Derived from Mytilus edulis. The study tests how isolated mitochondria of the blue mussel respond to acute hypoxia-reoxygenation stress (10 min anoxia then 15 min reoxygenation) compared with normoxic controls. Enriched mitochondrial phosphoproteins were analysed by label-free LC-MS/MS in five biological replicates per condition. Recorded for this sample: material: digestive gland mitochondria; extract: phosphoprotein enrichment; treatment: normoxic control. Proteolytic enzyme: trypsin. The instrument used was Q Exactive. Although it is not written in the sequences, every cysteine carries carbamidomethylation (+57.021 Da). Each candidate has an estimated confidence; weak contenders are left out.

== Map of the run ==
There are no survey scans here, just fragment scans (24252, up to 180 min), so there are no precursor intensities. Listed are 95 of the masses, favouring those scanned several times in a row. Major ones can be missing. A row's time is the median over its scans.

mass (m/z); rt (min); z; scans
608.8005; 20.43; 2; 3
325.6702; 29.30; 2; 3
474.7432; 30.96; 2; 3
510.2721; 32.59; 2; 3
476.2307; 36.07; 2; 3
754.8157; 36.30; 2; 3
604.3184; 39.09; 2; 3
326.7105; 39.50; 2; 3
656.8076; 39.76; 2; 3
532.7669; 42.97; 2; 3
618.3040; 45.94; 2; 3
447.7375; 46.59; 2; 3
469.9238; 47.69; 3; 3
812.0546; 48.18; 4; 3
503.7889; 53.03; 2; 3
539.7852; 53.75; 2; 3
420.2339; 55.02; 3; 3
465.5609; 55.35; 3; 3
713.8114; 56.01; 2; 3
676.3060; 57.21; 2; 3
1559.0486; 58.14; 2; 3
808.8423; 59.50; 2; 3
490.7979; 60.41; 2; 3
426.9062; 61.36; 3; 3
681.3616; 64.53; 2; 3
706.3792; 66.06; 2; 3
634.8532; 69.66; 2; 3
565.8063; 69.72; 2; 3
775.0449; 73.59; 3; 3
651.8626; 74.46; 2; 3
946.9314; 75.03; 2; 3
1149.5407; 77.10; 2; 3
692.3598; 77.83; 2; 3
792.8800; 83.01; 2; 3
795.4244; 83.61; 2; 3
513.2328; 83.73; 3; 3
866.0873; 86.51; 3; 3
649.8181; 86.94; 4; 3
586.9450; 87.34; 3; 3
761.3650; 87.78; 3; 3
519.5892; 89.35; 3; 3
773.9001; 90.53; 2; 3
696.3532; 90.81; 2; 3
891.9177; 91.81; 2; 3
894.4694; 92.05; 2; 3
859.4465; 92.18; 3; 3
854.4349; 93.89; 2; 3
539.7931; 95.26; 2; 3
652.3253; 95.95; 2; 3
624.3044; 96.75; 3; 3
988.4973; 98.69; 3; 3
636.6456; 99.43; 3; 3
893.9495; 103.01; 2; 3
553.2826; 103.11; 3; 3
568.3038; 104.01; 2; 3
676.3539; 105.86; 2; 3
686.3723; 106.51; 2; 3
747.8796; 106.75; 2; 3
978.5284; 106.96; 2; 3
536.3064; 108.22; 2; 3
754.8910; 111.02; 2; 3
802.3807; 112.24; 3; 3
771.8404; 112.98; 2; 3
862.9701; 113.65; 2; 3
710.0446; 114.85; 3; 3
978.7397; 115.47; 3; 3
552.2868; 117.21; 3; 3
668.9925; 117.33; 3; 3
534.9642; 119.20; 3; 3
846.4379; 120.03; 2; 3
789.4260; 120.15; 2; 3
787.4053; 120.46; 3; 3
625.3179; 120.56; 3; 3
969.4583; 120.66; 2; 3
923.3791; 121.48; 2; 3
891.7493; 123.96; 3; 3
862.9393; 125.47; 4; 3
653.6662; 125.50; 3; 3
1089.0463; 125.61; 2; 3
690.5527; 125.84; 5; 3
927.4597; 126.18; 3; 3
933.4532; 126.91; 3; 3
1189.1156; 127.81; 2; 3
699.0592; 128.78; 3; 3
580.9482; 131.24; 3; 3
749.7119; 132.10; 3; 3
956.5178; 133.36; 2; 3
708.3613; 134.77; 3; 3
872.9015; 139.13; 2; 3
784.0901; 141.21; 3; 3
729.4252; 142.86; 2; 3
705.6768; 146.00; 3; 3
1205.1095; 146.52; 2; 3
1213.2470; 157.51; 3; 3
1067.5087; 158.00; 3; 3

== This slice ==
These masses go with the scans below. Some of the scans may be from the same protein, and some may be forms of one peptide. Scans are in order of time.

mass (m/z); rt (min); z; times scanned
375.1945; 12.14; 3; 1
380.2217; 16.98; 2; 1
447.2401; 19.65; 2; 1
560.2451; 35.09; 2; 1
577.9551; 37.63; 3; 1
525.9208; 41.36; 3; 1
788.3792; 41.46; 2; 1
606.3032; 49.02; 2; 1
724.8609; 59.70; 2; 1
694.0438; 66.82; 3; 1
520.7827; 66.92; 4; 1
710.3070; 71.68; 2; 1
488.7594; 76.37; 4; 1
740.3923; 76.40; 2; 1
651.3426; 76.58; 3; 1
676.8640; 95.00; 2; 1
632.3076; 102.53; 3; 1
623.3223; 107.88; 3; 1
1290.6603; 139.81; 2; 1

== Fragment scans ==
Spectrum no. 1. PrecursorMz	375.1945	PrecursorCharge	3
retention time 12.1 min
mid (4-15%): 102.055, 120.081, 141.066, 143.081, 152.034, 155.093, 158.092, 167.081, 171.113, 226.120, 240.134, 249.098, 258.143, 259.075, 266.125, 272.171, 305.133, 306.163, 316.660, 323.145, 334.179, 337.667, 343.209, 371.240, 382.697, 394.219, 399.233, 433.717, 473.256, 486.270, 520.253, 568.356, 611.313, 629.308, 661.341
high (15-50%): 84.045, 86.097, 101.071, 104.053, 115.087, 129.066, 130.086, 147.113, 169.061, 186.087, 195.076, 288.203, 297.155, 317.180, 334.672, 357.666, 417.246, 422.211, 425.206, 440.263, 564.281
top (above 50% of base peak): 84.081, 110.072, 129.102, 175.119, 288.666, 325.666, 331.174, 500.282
Top candidate: TPFEAVFGQK
Confidence: outside chance, 30%
Protein: Integrase catalytic domain-containing protein (MEDL_2042, A0A8S3PUK8), if the peptide is right
Matched peaks: {"imm. E-18": 84.05, "imm. K-17": 84.08, "imm. Q": 101.07, "imm. E": 102.06, "imm. F": 120.08, "y1-18": 129.10, "y1-17": 130.09, "y1": 147.11, "a2": 171.11, "y4^2": 240.13, "y2-17": 258.14}

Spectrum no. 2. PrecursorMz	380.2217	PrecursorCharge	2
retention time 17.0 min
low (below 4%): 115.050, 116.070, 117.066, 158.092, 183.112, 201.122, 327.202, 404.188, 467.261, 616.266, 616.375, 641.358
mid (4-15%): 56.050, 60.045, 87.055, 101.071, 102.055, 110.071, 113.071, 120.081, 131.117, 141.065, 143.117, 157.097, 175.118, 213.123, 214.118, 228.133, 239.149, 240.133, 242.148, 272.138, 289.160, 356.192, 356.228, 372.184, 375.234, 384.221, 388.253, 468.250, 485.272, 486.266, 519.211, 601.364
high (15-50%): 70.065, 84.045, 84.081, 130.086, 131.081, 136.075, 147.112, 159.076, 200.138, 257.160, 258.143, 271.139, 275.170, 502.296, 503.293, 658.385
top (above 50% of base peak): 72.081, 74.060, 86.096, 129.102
Top candidate: TGVNIQK
Confidence: secure, 99%
Protein: hydroxymethylglutaryl-CoA lyase (MEDL_30552, A0A8S3SFH5)
Matched peaks: {"imm. V": 72.08, "a1": 74.06, "imm. Q-17": 84.05, "imm. K-17": 84.08, "imm. L/I": 86.10, "imm. N": 87.06, "imm. Q": 101.07, "y1-18": 129.10, "y1-17": 130.09, "a2": 131.08, "b2-18": 141.07, "y1": 147.11, "int. GV": 157.10, "b2": 159.08, "int. NI-28": 200.14, "int. VN": 214.12, "int. NI": 228.13, "b3-18": 240.13, "int. IQ": 242.15, "y2-18": 257.16, "b3": 258.14, "int. GVN": 271.14, "y2": 275.17, "int. VNI": 327.20, "int. NIQ": 356.19, "b4": 372.18, "int. GVNI": 384.22, "y3": 388.25, "b5-18": 467.26, "b5": 485.27, "y4": 502.30, "y5": 601.36, "y6-17": 641.36, "y6": 658.39}

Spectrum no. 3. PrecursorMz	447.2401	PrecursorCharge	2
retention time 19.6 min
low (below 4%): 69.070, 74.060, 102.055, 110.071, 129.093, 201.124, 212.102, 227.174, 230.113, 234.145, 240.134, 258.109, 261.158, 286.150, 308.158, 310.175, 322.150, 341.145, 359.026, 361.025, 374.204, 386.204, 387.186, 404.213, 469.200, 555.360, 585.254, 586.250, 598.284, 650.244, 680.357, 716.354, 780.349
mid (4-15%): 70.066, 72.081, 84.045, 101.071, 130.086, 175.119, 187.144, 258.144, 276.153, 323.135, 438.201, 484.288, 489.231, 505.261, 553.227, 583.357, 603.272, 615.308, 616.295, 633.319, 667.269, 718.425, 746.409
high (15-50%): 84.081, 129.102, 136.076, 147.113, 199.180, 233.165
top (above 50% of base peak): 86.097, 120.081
Top candidate: FIQTQEK
Confidence: secure, 99%
Protein: Phosphatidylinositol transfer protein N-terminal domain-containing protein (MEDL_17288, A0A8S3R4W8)
Matched peaks: {"imm. T": 74.06, "imm. E-18": 84.05, "imm. K-17": 84.08, "imm. L/I": 86.10, "imm. Q": 101.07, "imm. E": 102.06, "imm. F": 120.08, "y1-18": 129.10, "y1-17": 130.09, "y1": 147.11, "int. QT-18": 212.10, "int. QT": 230.11, "a2": 233.17, "int. QE": 258.11, "y2-18": 258.14, "b2": 261.16, "y2": 276.15, "y5-18^2": 308.16, "y3-18": 386.20, "y3-17": 387.19, "y3": 404.21, "y4": 505.26, "y5-18": 615.31, "y5-17": 616.30, "y5": 633.32, "y6": 746.41}

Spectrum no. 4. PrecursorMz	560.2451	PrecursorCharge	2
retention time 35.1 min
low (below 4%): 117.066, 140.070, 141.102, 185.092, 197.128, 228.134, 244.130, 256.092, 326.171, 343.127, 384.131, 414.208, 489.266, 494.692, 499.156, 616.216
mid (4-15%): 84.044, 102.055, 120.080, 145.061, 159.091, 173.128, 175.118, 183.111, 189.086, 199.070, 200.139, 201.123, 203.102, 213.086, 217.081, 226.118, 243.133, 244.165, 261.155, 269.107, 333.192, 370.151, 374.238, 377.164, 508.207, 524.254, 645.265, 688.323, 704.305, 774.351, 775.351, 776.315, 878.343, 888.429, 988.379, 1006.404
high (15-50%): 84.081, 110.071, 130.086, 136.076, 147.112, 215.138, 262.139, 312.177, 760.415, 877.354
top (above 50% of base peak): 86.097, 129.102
Top candidate: IETMHMDDK
Confidence: secure, 99%
Protein: Phosphatidylinositol transfer protein N-terminal domain-containing protein (MEDL_17288, A0A8S3R4W8)
Matched peaks: {"imm. E-18": 84.04, "imm. K-17": 84.08, "imm. L/I": 86.10, "imm. E": 102.06, "imm. H": 110.07, "y1-18": 129.10, "y1-17": 130.09, "y1": 147.11, "a2": 215.14, "b2": 243.13, "y2-18": 244.13, "y2": 262.14, "int. MH": 269.11, "b3-18": 326.17, "y3": 377.16, "int. HMD": 384.13, "y8-18^2": 494.69, "int. HMDD": 499.16, "y4": 508.21, "y5": 645.27, "y6": 776.32, "y7": 877.35, "y8-18": 988.38, "y8": 1006.40}

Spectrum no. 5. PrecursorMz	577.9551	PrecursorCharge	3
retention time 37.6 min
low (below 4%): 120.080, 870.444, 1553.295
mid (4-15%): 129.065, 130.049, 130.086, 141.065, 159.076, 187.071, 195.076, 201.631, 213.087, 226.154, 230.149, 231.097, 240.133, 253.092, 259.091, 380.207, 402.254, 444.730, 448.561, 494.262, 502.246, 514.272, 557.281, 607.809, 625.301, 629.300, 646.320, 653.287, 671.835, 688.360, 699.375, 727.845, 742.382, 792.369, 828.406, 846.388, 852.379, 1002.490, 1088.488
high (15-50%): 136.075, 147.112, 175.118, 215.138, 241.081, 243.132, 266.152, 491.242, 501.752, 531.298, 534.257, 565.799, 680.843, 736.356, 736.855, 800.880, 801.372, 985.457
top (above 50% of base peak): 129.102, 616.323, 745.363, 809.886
Top candidate: IEEETKNELDEARR
Confidence: secure, 99%
Protein: Phosphatidylinositol transfer protein N-terminal domain-containing protein (MEDL_17288, A0A8S3R4W8)
Matched peaks: {"y1": 175.12, "y3^2": 201.63, "int. ET-18": 213.09, "a2": 215.14, "int. TK": 230.15, "int. ET": 231.10, "int. EE-18": 241.08, "b2": 243.13, "int. EE": 259.09, "y4^2": 266.15, "y6^2": 380.21, "y3": 402.25, "y7^2": 444.73, "y8^2": 501.75, "y4-17": 514.27, "y4": 531.30, "y9-17^2": 557.28, "y9^2": 565.80, "y10-17^2": 607.81, "y10^2": 616.32, "y5-17": 629.30, "y5": 646.32, "y11-18^2": 671.84, "y11^2": 680.84, "y12-18^2": 736.36, "y12-17^2": 736.86, "y6-17": 742.38, "y12^2": 745.36, "y13-18^2": 800.88, "y13-17^2": 801.37, "y13^2": 809.89, "y7-18": 870.44, "y8-17": 985.46, "y8": 1002.49}

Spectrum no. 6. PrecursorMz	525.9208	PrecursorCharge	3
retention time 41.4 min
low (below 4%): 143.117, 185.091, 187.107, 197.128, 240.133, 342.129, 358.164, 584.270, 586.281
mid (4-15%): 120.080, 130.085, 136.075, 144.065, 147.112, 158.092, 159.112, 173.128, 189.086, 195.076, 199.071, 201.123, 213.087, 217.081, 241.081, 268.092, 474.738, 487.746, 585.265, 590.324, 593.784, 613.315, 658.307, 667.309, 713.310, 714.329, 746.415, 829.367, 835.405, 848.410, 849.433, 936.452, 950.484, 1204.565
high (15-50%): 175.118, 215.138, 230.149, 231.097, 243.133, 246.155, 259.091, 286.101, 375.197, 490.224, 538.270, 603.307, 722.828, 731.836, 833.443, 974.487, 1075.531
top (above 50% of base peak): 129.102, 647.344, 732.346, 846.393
Relative to scan 5, the neutral mass is about 156.10 Da lighter. Recurring here: scan 5's b2 and y1. Moved by the same mass, divided by the ion's charge: that scan's y3 to 246.16 (y2 here), y4 to 375.20 (y3 here), y5 to 490.22 (y4 here), y8 to 846.39 (y7 here), y9^2 to 487.75 (y8^2 here).
Top candidate: IEEETKNELDEAR
Confidence: secure, 99%
Protein: Phosphatidylinositol transfer protein N-terminal domain-containing protein (MEDL_17288, A0A8S3R4W8)
Matched peaks: {"y1-17": 158.09, "y1": 175.12, "int. ET-18": 213.09, "a2": 215.14, "int. TK": 230.15, "int. ET": 231.10, "int. EE-18": 241.08, "b2": 243.13, "y2": 246.16, "int. EE": 259.09, "y6-17^2": 358.16, "y3": 375.20, "y8^2": 487.75, "y4": 490.22, "y9^2": 538.27, "y5-17": 586.28, "y10-18^2": 593.78, "y5": 603.31, "y11-18^2": 658.31, "y11^2": 667.31, "y12-18^2": 722.83, "y12^2": 731.84, "y6": 732.35, "y7-17": 829.37, "y7": 846.39, "y8": 974.49, "y9": 1075.53, "y10": 1204.57}

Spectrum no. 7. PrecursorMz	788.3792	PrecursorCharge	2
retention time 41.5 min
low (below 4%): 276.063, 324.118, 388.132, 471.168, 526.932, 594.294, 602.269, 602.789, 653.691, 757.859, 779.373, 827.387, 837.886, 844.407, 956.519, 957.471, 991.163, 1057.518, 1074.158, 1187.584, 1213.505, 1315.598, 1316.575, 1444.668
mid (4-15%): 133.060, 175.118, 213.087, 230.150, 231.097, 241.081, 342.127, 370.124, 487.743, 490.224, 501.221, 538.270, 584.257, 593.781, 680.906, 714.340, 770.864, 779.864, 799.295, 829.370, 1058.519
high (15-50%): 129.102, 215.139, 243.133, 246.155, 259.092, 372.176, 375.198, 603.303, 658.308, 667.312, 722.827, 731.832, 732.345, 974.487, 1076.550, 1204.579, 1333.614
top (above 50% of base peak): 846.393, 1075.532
Same neutral mass as scan 6, in a different charge state and at about the same time. The peaks in common include that scan's y7, y8, y8^2, y9, y9^2, y10, y11^2 and y12^2.
Top candidate: IEEETKNELDEAR
Confidence: secure, 99%
Protein: Phosphatidylinositol transfer protein N-terminal domain-containing protein (MEDL_17288, A0A8S3R4W8)
Matched peaks: {"y1": 175.12, "int. ET-18": 213.09, "a2": 215.14, "int. TK": 230.15, "int. ET": 231.10, "int. EE-18": 241.08, "b2": 243.13, "y2": 246.16, "int. EE": 259.09, "int. EEE-18": 370.12, "b3": 372.18, "y3": 375.20, "int. EEE": 388.13, "y8^2": 487.74, "y4": 490.22, "b4": 501.22, "y9^2": 538.27, "b5-18": 584.26, "y10-18^2": 593.78, "b5": 602.27, "y10^2": 602.79, "y5": 603.30, "y11-18^2": 658.31, "y11^2": 667.31, "y6-18": 714.34, "y12-18^2": 722.83, "y12^2": 731.83, "y6": 732.35, "prec-18^2": 779.37, "prec-17^2": 779.86, "y7-17": 829.37, "b7": 844.41, "y7": 846.39, "y8-17": 957.47, "y8": 974.49, "y9-18": 1057.52, "y9-17": 1058.52, "y9": 1075.53, "y10": 1204.58, "y11-18": 1315.60, "y11": 1333.61}

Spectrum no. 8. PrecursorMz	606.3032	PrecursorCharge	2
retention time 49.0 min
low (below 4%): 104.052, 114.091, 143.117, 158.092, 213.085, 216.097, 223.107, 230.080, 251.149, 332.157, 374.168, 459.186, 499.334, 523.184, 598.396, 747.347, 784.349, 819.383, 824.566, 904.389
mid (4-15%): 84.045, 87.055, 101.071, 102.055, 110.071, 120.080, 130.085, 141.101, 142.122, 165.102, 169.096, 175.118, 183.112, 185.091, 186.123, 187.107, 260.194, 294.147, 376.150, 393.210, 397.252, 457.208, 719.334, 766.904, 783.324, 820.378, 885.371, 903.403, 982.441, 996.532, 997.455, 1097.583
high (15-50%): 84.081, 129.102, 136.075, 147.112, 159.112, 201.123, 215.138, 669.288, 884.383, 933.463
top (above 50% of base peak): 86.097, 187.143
Top candidate: TIITNPDYM(ox)K
Confidence: secure, 99%
Protein: Phosphatidylinositol transfer protein N-terminal domain-containing protein (MEDL_17288, A0A8S3R4W8)
Matched peaks: {"imm. K-17": 84.08, "imm. L/I": 86.10, "imm. N": 87.06, "imm. M": 104.05, "y1-18": 129.10, "y1-17": 130.09, "imm. Y": 136.08, "y1": 147.11, "int. PD-28": 185.09, "a2": 187.14, "int. PD": 213.09, "b2": 215.14, "int. TN": 216.10, "y2": 294.15, "int. PDY": 376.15, "y3-64": 393.21, "y3": 457.21, "int. PDYM(ox)": 523.18, "y5": 669.29, "y6-64": 719.33, "y6": 783.32, "y7-64": 820.38, "y7": 884.38, "y8-64": 933.46, "y8": 997.46}

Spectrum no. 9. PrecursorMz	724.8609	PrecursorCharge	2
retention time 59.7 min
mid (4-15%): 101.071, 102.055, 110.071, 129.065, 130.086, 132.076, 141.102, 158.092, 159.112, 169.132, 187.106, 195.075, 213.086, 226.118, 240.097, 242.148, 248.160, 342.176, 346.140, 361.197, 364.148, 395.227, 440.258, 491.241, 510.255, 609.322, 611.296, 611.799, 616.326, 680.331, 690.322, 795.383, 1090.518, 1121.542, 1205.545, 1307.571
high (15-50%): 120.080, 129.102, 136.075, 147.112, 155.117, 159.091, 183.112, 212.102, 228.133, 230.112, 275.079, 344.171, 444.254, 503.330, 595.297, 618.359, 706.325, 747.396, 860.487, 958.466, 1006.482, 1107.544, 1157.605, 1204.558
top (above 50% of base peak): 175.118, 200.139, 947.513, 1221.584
Top candidate: NINCSIEDSLKR
Confidence: secure, 99%
Protein: hydroxymethylglutaryl-CoA lyase (MEDL_30552, A0A8S3SFH5)
Matched peaks: {"imm. E": 102.06, "y1-17": 158.09, "y1": 175.12, "a2": 200.14, "b2": 228.13, "int. NC": 275.08, "b3": 342.18, "y4": 503.33, "y10^2": 611.30, "y10^2 isotope": 611.80, "y5": 618.36, "y6": 747.40, "y7": 860.49, "y8": 947.51, "y9-17": 1090.52, "y9": 1107.54, "y10-17": 1204.56, "y10": 1221.58}

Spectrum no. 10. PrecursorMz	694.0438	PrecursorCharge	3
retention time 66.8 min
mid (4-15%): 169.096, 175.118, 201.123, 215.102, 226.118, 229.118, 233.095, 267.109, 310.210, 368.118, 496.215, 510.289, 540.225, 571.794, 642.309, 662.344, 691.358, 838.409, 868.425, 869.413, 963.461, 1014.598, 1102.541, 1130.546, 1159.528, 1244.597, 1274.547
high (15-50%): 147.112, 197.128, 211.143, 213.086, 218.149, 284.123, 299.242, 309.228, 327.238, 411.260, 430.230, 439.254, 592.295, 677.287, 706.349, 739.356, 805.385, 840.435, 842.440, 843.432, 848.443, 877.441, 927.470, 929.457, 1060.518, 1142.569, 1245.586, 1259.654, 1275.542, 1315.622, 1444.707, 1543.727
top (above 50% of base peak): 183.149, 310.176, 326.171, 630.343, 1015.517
Top candidate: KVVPIDIANDPIKHDDYK
Confidence: secure, 99%
Protein: Phosphatidylinositol transfer protein N-terminal domain-containing protein (MEDL_17288, A0A8S3R4W8)
Matched peaks: {"y1": 147.11, "b2-17": 211.14, "a3": 299.24, "b3-18": 309.23, "y2": 310.18, "b3-17": 310.21, "int. PID": 326.17, "b3": 327.24, "int. HDD": 368.12, "int. PIDI": 439.25, "int. KHDD": 496.22, "int. PIDIA": 510.29, "y4": 540.23, "y5": 677.29, "y12-17^2": 706.35, "y6": 805.39, "y15-18^2": 868.43, "y15^2": 877.44, "y8": 1015.52, "y9": 1130.55, "y10": 1244.60, "y11": 1315.62, "y13": 1543.73}

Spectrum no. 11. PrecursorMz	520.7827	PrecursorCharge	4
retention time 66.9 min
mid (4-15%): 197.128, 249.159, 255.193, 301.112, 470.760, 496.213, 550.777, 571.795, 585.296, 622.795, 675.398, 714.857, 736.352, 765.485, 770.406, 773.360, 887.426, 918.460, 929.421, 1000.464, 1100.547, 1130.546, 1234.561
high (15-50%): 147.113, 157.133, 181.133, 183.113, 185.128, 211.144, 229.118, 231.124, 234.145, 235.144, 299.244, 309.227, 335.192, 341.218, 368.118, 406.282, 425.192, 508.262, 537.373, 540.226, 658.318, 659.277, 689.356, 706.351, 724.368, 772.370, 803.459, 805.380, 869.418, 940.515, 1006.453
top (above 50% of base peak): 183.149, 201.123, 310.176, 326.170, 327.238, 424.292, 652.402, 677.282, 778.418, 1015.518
Same neutral mass as scan 10, at another charge and at about the same time. Recurring here: scan 10's b3, y1, y2, y4, y5, y6, y8 and y9.
Top candidate: KVVPIDIANDPIKHDDYK
Confidence: secure, 99%
Protein: Phosphatidylinositol transfer protein N-terminal domain-containing protein (MEDL_17288, A0A8S3R4W8)
Matched peaks: {"y1": 147.11, "int. IA-28": 157.13, "int. IA": 185.13, "int. VP": 197.13, "int. ID-28": 201.12, "b2-17": 211.14, "int. ID": 229.12, "a3": 299.24, "int. AND": 301.11, "b3-18": 309.23, "y2": 310.18, "int. PID": 326.17, "b3": 327.24, "int. HDD": 368.12, "b4-18": 406.28, "b4": 424.29, "int. KHDD": 496.21, "y8^2": 508.26, "b5": 537.37, "y4": 540.23, "y15^3": 585.30, "y10^2": 622.80, "b6": 652.40, "y11^2": 658.32, "y5-18": 659.28, "y5": 677.28, "y12-17^2": 706.35, "y12^2": 714.86, "b7": 765.49, "y13^2": 772.37, "y6": 805.38, "y7": 918.46, "y8": 1015.52, "y9": 1130.55}

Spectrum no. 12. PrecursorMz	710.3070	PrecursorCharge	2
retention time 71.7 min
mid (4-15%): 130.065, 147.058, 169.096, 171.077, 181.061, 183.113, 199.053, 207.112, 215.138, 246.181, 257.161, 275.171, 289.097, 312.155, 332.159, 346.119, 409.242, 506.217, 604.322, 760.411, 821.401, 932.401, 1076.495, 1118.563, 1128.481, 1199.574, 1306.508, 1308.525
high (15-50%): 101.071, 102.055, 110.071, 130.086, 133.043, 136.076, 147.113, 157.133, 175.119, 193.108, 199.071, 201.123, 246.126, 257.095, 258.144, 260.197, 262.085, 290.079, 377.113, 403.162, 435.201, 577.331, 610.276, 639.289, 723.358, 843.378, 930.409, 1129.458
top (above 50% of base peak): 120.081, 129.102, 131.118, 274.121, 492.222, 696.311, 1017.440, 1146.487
Top candidate: ICESSFGFGCQK
Confidence: secure, 99%
Protein: Innexin (inx, A0A8S3PXP7)
Matched peaks: {"imm. Q": 101.07, "imm. E": 102.06, "imm. F": 120.08, "y1-18": 129.10, "y1-17": 130.09, "imm. C(cam)": 133.04, "y1": 147.11, "a2": 246.13, "y2-18": 257.16, "y2-17": 258.14, "int. CE-28": 262.09, "b2": 274.12, "y2": 275.17, "int. CQ": 289.10, "int. CE": 290.08, "int. GCQ": 346.12, "int. CES": 377.11, "b3": 403.16, "y3": 435.20, "y4": 492.22, "y5": 639.29, "y6": 696.31, "y7": 843.38, "y8": 930.41, "y9": 1017.44, "y10-18": 1128.48, "y10-17": 1129.46, "y10": 1146.49, "y11": 1306.51}

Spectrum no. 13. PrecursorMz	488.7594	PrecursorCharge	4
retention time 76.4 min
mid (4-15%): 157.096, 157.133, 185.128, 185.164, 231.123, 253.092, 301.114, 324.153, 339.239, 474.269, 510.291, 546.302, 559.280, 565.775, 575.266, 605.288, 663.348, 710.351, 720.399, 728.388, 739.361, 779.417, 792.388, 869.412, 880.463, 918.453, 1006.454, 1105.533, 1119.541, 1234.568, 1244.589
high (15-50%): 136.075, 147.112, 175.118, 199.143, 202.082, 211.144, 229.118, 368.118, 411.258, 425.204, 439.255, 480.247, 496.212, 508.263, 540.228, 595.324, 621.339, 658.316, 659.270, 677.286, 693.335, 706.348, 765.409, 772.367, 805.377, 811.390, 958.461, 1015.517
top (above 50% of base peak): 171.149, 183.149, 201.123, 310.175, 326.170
Against scan 11, this peptide measures about 128.09 Da lighter. Recurring here: scan 11's y2, y4, y5, y6, y8, y8^2, y11^2 and y13^2. Shifted by that mass: scan 11's b3 to 199.14 (b2 here).
Top candidate: VVPIDIANDPIKHDDYK
Confidence: secure, 99%
Protein: Phosphatidylinositol transfer protein N-terminal domain-containing protein (MEDL_17288, A0A8S3R4W8)
Matched peaks: {"imm. Y": 136.08, "y1": 147.11, "a2": 171.15, "b2": 199.14, "int. AND": 301.11, "y2": 310.18, "int. PID": 326.17, "int. PIK": 339.24, "int. HDD": 368.12, "y3": 425.20, "int. PIDI": 439.26, "int. KHDD": 496.21, "y8^2": 508.26, "int. PIDIA": 510.29, "y4": 540.23, "y9^2": 565.78, "y11^2": 658.32, "y5-18": 659.27, "y5": 677.29, "y12-17^2": 706.35, "y13^2": 772.37, "y6": 805.38, "y8": 1015.52, "y10": 1244.59}

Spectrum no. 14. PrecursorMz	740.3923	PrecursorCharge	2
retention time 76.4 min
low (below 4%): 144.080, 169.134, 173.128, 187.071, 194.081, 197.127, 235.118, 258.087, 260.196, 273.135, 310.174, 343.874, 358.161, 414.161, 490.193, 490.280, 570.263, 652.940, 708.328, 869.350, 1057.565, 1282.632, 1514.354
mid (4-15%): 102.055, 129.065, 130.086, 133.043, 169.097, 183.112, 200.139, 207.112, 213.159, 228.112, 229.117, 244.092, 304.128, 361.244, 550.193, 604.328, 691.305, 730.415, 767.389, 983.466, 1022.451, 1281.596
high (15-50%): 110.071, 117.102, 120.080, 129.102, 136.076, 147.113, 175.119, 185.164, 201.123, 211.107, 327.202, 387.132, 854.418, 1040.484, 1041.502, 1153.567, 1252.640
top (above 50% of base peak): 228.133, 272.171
Top candidate: VQVLGESYNETLK
Confidence: probable, 90%
Protein: SLC25A44 (MEDL_19351, A0A8S3RDV9)
Matched peaks: {"imm. E": 102.06, "y1-18": 129.10, "y1-17": 130.09, "imm. Y": 136.08, "y1": 147.11, "int. VL-28": 185.16, "int. GE": 187.07, "a2": 200.14, "b2-17": 211.11, "int. VL": 213.16, "b2": 228.13, "int. NE": 244.09, "y2": 260.20, "b3-17": 310.17, "b3": 327.20, "y3": 361.24, "y4": 490.28, "y5": 604.33, "y6": 767.39, "y7": 854.42, "y8": 983.47, "y9": 1040.48, "y10": 1153.57, "y11": 1252.64}

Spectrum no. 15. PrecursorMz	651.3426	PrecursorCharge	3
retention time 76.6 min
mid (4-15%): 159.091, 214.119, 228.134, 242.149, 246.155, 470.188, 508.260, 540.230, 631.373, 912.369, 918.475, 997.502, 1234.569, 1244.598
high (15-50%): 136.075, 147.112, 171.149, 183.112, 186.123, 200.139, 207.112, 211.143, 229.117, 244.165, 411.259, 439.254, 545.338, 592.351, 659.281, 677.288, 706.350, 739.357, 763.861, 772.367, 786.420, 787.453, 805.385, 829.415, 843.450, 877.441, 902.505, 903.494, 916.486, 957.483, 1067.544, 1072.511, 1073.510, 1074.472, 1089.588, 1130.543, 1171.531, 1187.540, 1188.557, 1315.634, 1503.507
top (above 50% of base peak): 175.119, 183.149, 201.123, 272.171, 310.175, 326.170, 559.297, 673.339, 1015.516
The same neutral mass as scan 13, in a different charge state and at about the same time. Recurring here: scan 13's y2, y4, y5, y6, y8, y8^2, y10 and y13^2.
Top candidate: VVPIDIANDPIKHDDYK
Confidence: secure, 99%
Protein: Phosphatidylinositol transfer protein N-terminal domain-containing protein (MEDL_17288, A0A8S3R4W8)
Matched peaks: {"imm. Y": 136.08, "y1": 147.11, "a2": 171.15, "y2": 310.18, "int. PID": 326.17, "int. PIDI": 439.25, "y8^2": 508.26, "y4": 540.23, "y5-18": 659.28, "y5": 677.29, "y12-17^2": 706.35, "y13-17^2": 763.86, "y13^2": 772.37, "y6": 805.39, "y15^2": 877.44, "y7": 918.48, "y8-18": 997.50, "y8": 1015.52, "y9": 1130.54, "y10": 1244.60, "y11": 1315.63}

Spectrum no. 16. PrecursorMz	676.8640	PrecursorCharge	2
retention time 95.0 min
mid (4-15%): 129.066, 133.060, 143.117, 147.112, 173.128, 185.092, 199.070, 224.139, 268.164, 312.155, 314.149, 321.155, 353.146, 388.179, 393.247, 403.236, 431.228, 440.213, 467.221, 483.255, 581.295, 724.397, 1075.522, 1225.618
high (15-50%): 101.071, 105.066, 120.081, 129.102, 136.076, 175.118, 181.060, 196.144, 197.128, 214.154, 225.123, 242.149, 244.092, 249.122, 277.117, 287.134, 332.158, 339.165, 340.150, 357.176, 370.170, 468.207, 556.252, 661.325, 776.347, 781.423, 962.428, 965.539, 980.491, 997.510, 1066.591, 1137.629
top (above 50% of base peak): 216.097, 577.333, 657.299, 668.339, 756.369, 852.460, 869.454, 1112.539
Top candidate: SQATIAGFPSFVK
Confidence: secure, 99%
Protein: hydroxymethylglutaryl-CoA lyase (MEDL_30552, A0A8S3SFH5)
Matched peaks: {"imm. Q": 101.07, "imm. F": 120.08, "y1-18": 129.10, "y1": 147.11, "b2-17": 199.07, "b2": 216.10, "int. IAG": 242.15, "b3": 287.13, "int. FPS-18": 314.15, "int. FPS": 332.16, "b4-18": 370.17, "b4": 388.18, "y3": 393.25, "int. PSFV": 431.23, "b5-18": 483.26, "y5": 577.33, "y6": 724.40, "y7": 781.42, "y8": 852.46, "y9": 965.54, "y10": 1066.59, "y11": 1137.63}

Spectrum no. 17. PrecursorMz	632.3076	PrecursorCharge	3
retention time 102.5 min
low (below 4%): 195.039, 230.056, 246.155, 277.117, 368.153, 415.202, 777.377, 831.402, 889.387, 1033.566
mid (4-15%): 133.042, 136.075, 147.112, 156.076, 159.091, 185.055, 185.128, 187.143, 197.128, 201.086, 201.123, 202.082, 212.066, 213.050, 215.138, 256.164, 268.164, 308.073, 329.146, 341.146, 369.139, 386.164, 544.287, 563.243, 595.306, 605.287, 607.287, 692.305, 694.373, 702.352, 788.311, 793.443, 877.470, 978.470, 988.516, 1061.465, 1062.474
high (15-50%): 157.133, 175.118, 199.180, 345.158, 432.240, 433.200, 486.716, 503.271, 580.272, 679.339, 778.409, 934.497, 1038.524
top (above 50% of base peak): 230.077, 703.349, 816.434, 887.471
Top candidate: ALCM(ox)LSNTTAIAEAWAR
Confidence: secure, 99%
Protein: Tubulin alpha chain (MEDL_40652, A0A8S3TAK1)
Matched peaks: {"imm. C(cam)": 133.04, "a2": 157.13, "imm. W": 159.09, "y1": 175.12, "b2": 185.13, "int. AE": 201.09, "int. LS": 201.12, "int. SN": 202.08, "y2": 246.16, "int. AIA": 256.16, "int. CM(ox)": 308.07, "b3": 345.16, "y4": 503.27, "b6": 692.31, "y6": 703.35, "y7": 816.43, "y8": 887.47, "b8-18": 889.39, "y9": 988.52, "b10-18": 1061.47, "b10-18 isotope": 1062.47}
Probable co-eluting peptide: DNVGVVVFGNDK (2+, m/z 631.82): y1 147.11, b2 230.08, b3 329.15, b4 386.16, y4 433.20, y5 580.27, y6 679.34, y7 778.41, y8 877.47, y9 934.50, y10 1033.57

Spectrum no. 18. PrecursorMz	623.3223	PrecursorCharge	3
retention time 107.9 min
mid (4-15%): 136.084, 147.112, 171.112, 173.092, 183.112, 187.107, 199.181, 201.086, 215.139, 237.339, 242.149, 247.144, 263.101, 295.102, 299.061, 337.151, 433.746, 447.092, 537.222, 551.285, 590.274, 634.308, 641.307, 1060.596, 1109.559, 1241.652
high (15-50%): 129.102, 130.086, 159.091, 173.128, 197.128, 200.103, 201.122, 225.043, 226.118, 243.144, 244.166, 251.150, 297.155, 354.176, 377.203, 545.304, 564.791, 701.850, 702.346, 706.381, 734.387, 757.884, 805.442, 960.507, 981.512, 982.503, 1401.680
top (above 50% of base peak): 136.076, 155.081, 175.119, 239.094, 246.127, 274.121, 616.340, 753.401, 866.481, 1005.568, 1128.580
Top candidate: GPAQICIFDIHALQER
Confidence: secure, 99%
Protein: Ribose-phosphate pyrophosphokinase 3, chloroplastic,Ribose-phosphate pyrophosphokinase 4,Ribose-phosphate pyrophosphokinase 3, mitochondrial (MEDL_38004, A0A8S3STC7)
Matched peaks: {"b2": 155.08, "y1": 175.12, "int. AQ": 200.10, "b3": 226.12, "int. QI": 242.15, "int. IC-28": 246.13, "int. IH": 251.15, "int. FD": 263.10, "int. IC": 274.12, "int. PAQ": 297.16, "b4-17": 337.15, "b4": 354.18, "y6^2": 377.20, "y7^2": 433.75, "y4": 545.30, "y9^2": 564.79, "y5": 616.34, "y6": 753.40, "y12^2": 757.88, "y7": 866.48, "y8": 981.51, "y9": 1128.58, "y10": 1241.65, "y11": 1401.68}

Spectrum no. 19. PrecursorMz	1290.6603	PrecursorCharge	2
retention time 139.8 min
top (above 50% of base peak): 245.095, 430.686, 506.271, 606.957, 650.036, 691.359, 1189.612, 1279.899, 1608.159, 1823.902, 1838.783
Top candidate: VVLPM(ox)TVDEYQVAQLWSVAEASK picked at isotope +1
Confidence: uncertain, 60%
Protein: Phosphatidylinositol transfer protein N-terminal domain-containing protein (MEDL_17288, A0A8S3R4W8), if the peptide is right
Matched peaks: {"y7": 691.36, "y11": 1189.61, "y16": 1823.90}

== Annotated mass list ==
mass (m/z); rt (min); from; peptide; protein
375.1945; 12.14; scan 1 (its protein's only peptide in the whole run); TPFEAVFGQK (only a guess); Integrase catalytic domain-containing protein (A0A8S3PUK8), if the peptide is right (rests on one peptide)
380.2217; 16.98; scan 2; TGVNIQK; hydroxymethylglutaryl-CoA lyase (A0A8S3SFH5)
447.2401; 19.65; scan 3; FIQTQEK; Phosphatidylinositol transfer protein N-terminal domain-containing protein (A0A8S3R4W8)
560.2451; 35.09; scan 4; IETMHMDDK; Phosphatidylinositol transfer protein N-terminal domain-containing protein (A0A8S3R4W8)
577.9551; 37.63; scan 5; IEEETKNELDEARR; Phosphatidylinositol transfer protein N-terminal domain-containing protein (A0A8S3R4W8)
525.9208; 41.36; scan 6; IEEETKNELDEAR; Phosphatidylinositol transfer protein N-terminal domain-containing protein (A0A8S3R4W8)
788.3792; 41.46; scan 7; IEEETKNELDEAR; Phosphatidylinositol transfer protein N-terminal domain-containing protein (A0A8S3R4W8)
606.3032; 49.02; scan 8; TIITNPDYM(ox)K; Phosphatidylinositol transfer protein N-terminal domain-containing protein (A0A8S3R4W8)
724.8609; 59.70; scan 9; NINCSIEDSLKR; hydroxymethylglutaryl-CoA lyase (A0A8S3SFH5)
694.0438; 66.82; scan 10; KVVPIDIANDPIKHDDYK; Phosphatidylinositol transfer protein N-terminal domain-containing protein (A0A8S3R4W8)
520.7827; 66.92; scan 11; KVVPIDIANDPIKHDDYK; Phosphatidylinositol transfer protein N-terminal domain-containing protein (A0A8S3R4W8)
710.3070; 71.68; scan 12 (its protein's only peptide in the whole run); ICESSFGFGCQK; inx (rests on one peptide)
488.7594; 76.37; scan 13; VVPIDIANDPIKHDDYK; Phosphatidylinositol transfer protein N-terminal domain-containing protein (A0A8S3R4W8)
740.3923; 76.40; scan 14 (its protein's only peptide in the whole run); VQVLGESYNETLK; SLC25A44 (A0A8S3RDV9) (rests on one peptide)
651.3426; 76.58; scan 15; VVPIDIANDPIKHDDYK; Phosphatidylinositol transfer protein N-terminal domain-containing protein (A0A8S3R4W8)
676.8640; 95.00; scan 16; SQATIAGFPSFVK; hydroxymethylglutaryl-CoA lyase (A0A8S3SFH5)
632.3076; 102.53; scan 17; ALCM(ox)LSNTTAIAEAWAR; Tubulin alpha chain (A0A8S3TAK1)
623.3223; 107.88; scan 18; GPAQICIFDIHALQER; Ribose-phosphate pyrophosphokinase 3, chloroplastic,Ribose-phosphate pyrophosphokinase 4,Ribose-phosphate pyrophosphokinase 3, mitochondrial (A0A8S3STC7)
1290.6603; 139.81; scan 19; VVLPM(ox)TVDEYQVAQLWSVAEASK picked at isotope +1 (uncertain); Phosphatidylinositol transfer protein N-terminal domain-containing protein (A0A8S3R4W8), if the peptide is right

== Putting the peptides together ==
- Scans 2, 9 and 16: 3 peptides of hydroxymethylglutaryl-CoA lyase (MEDL_30552, A0A8S3SFH5). These scans cover residues 20-32, 137-148 and 291-297 of its 330 residues.
- Scans 3, 4, 5, 6, 7, 8, 10, 11, 13 and 15: 7 peptides of Phosphatidylinositol transfer protein N-terminal domain-containing protein (MEDL_17288, A0A8S3R4W8). These scans cover residues 114-123, 130-138, 156-173, 225-231 and 259-272 of its 286 residues. Scan 19 may belong here too.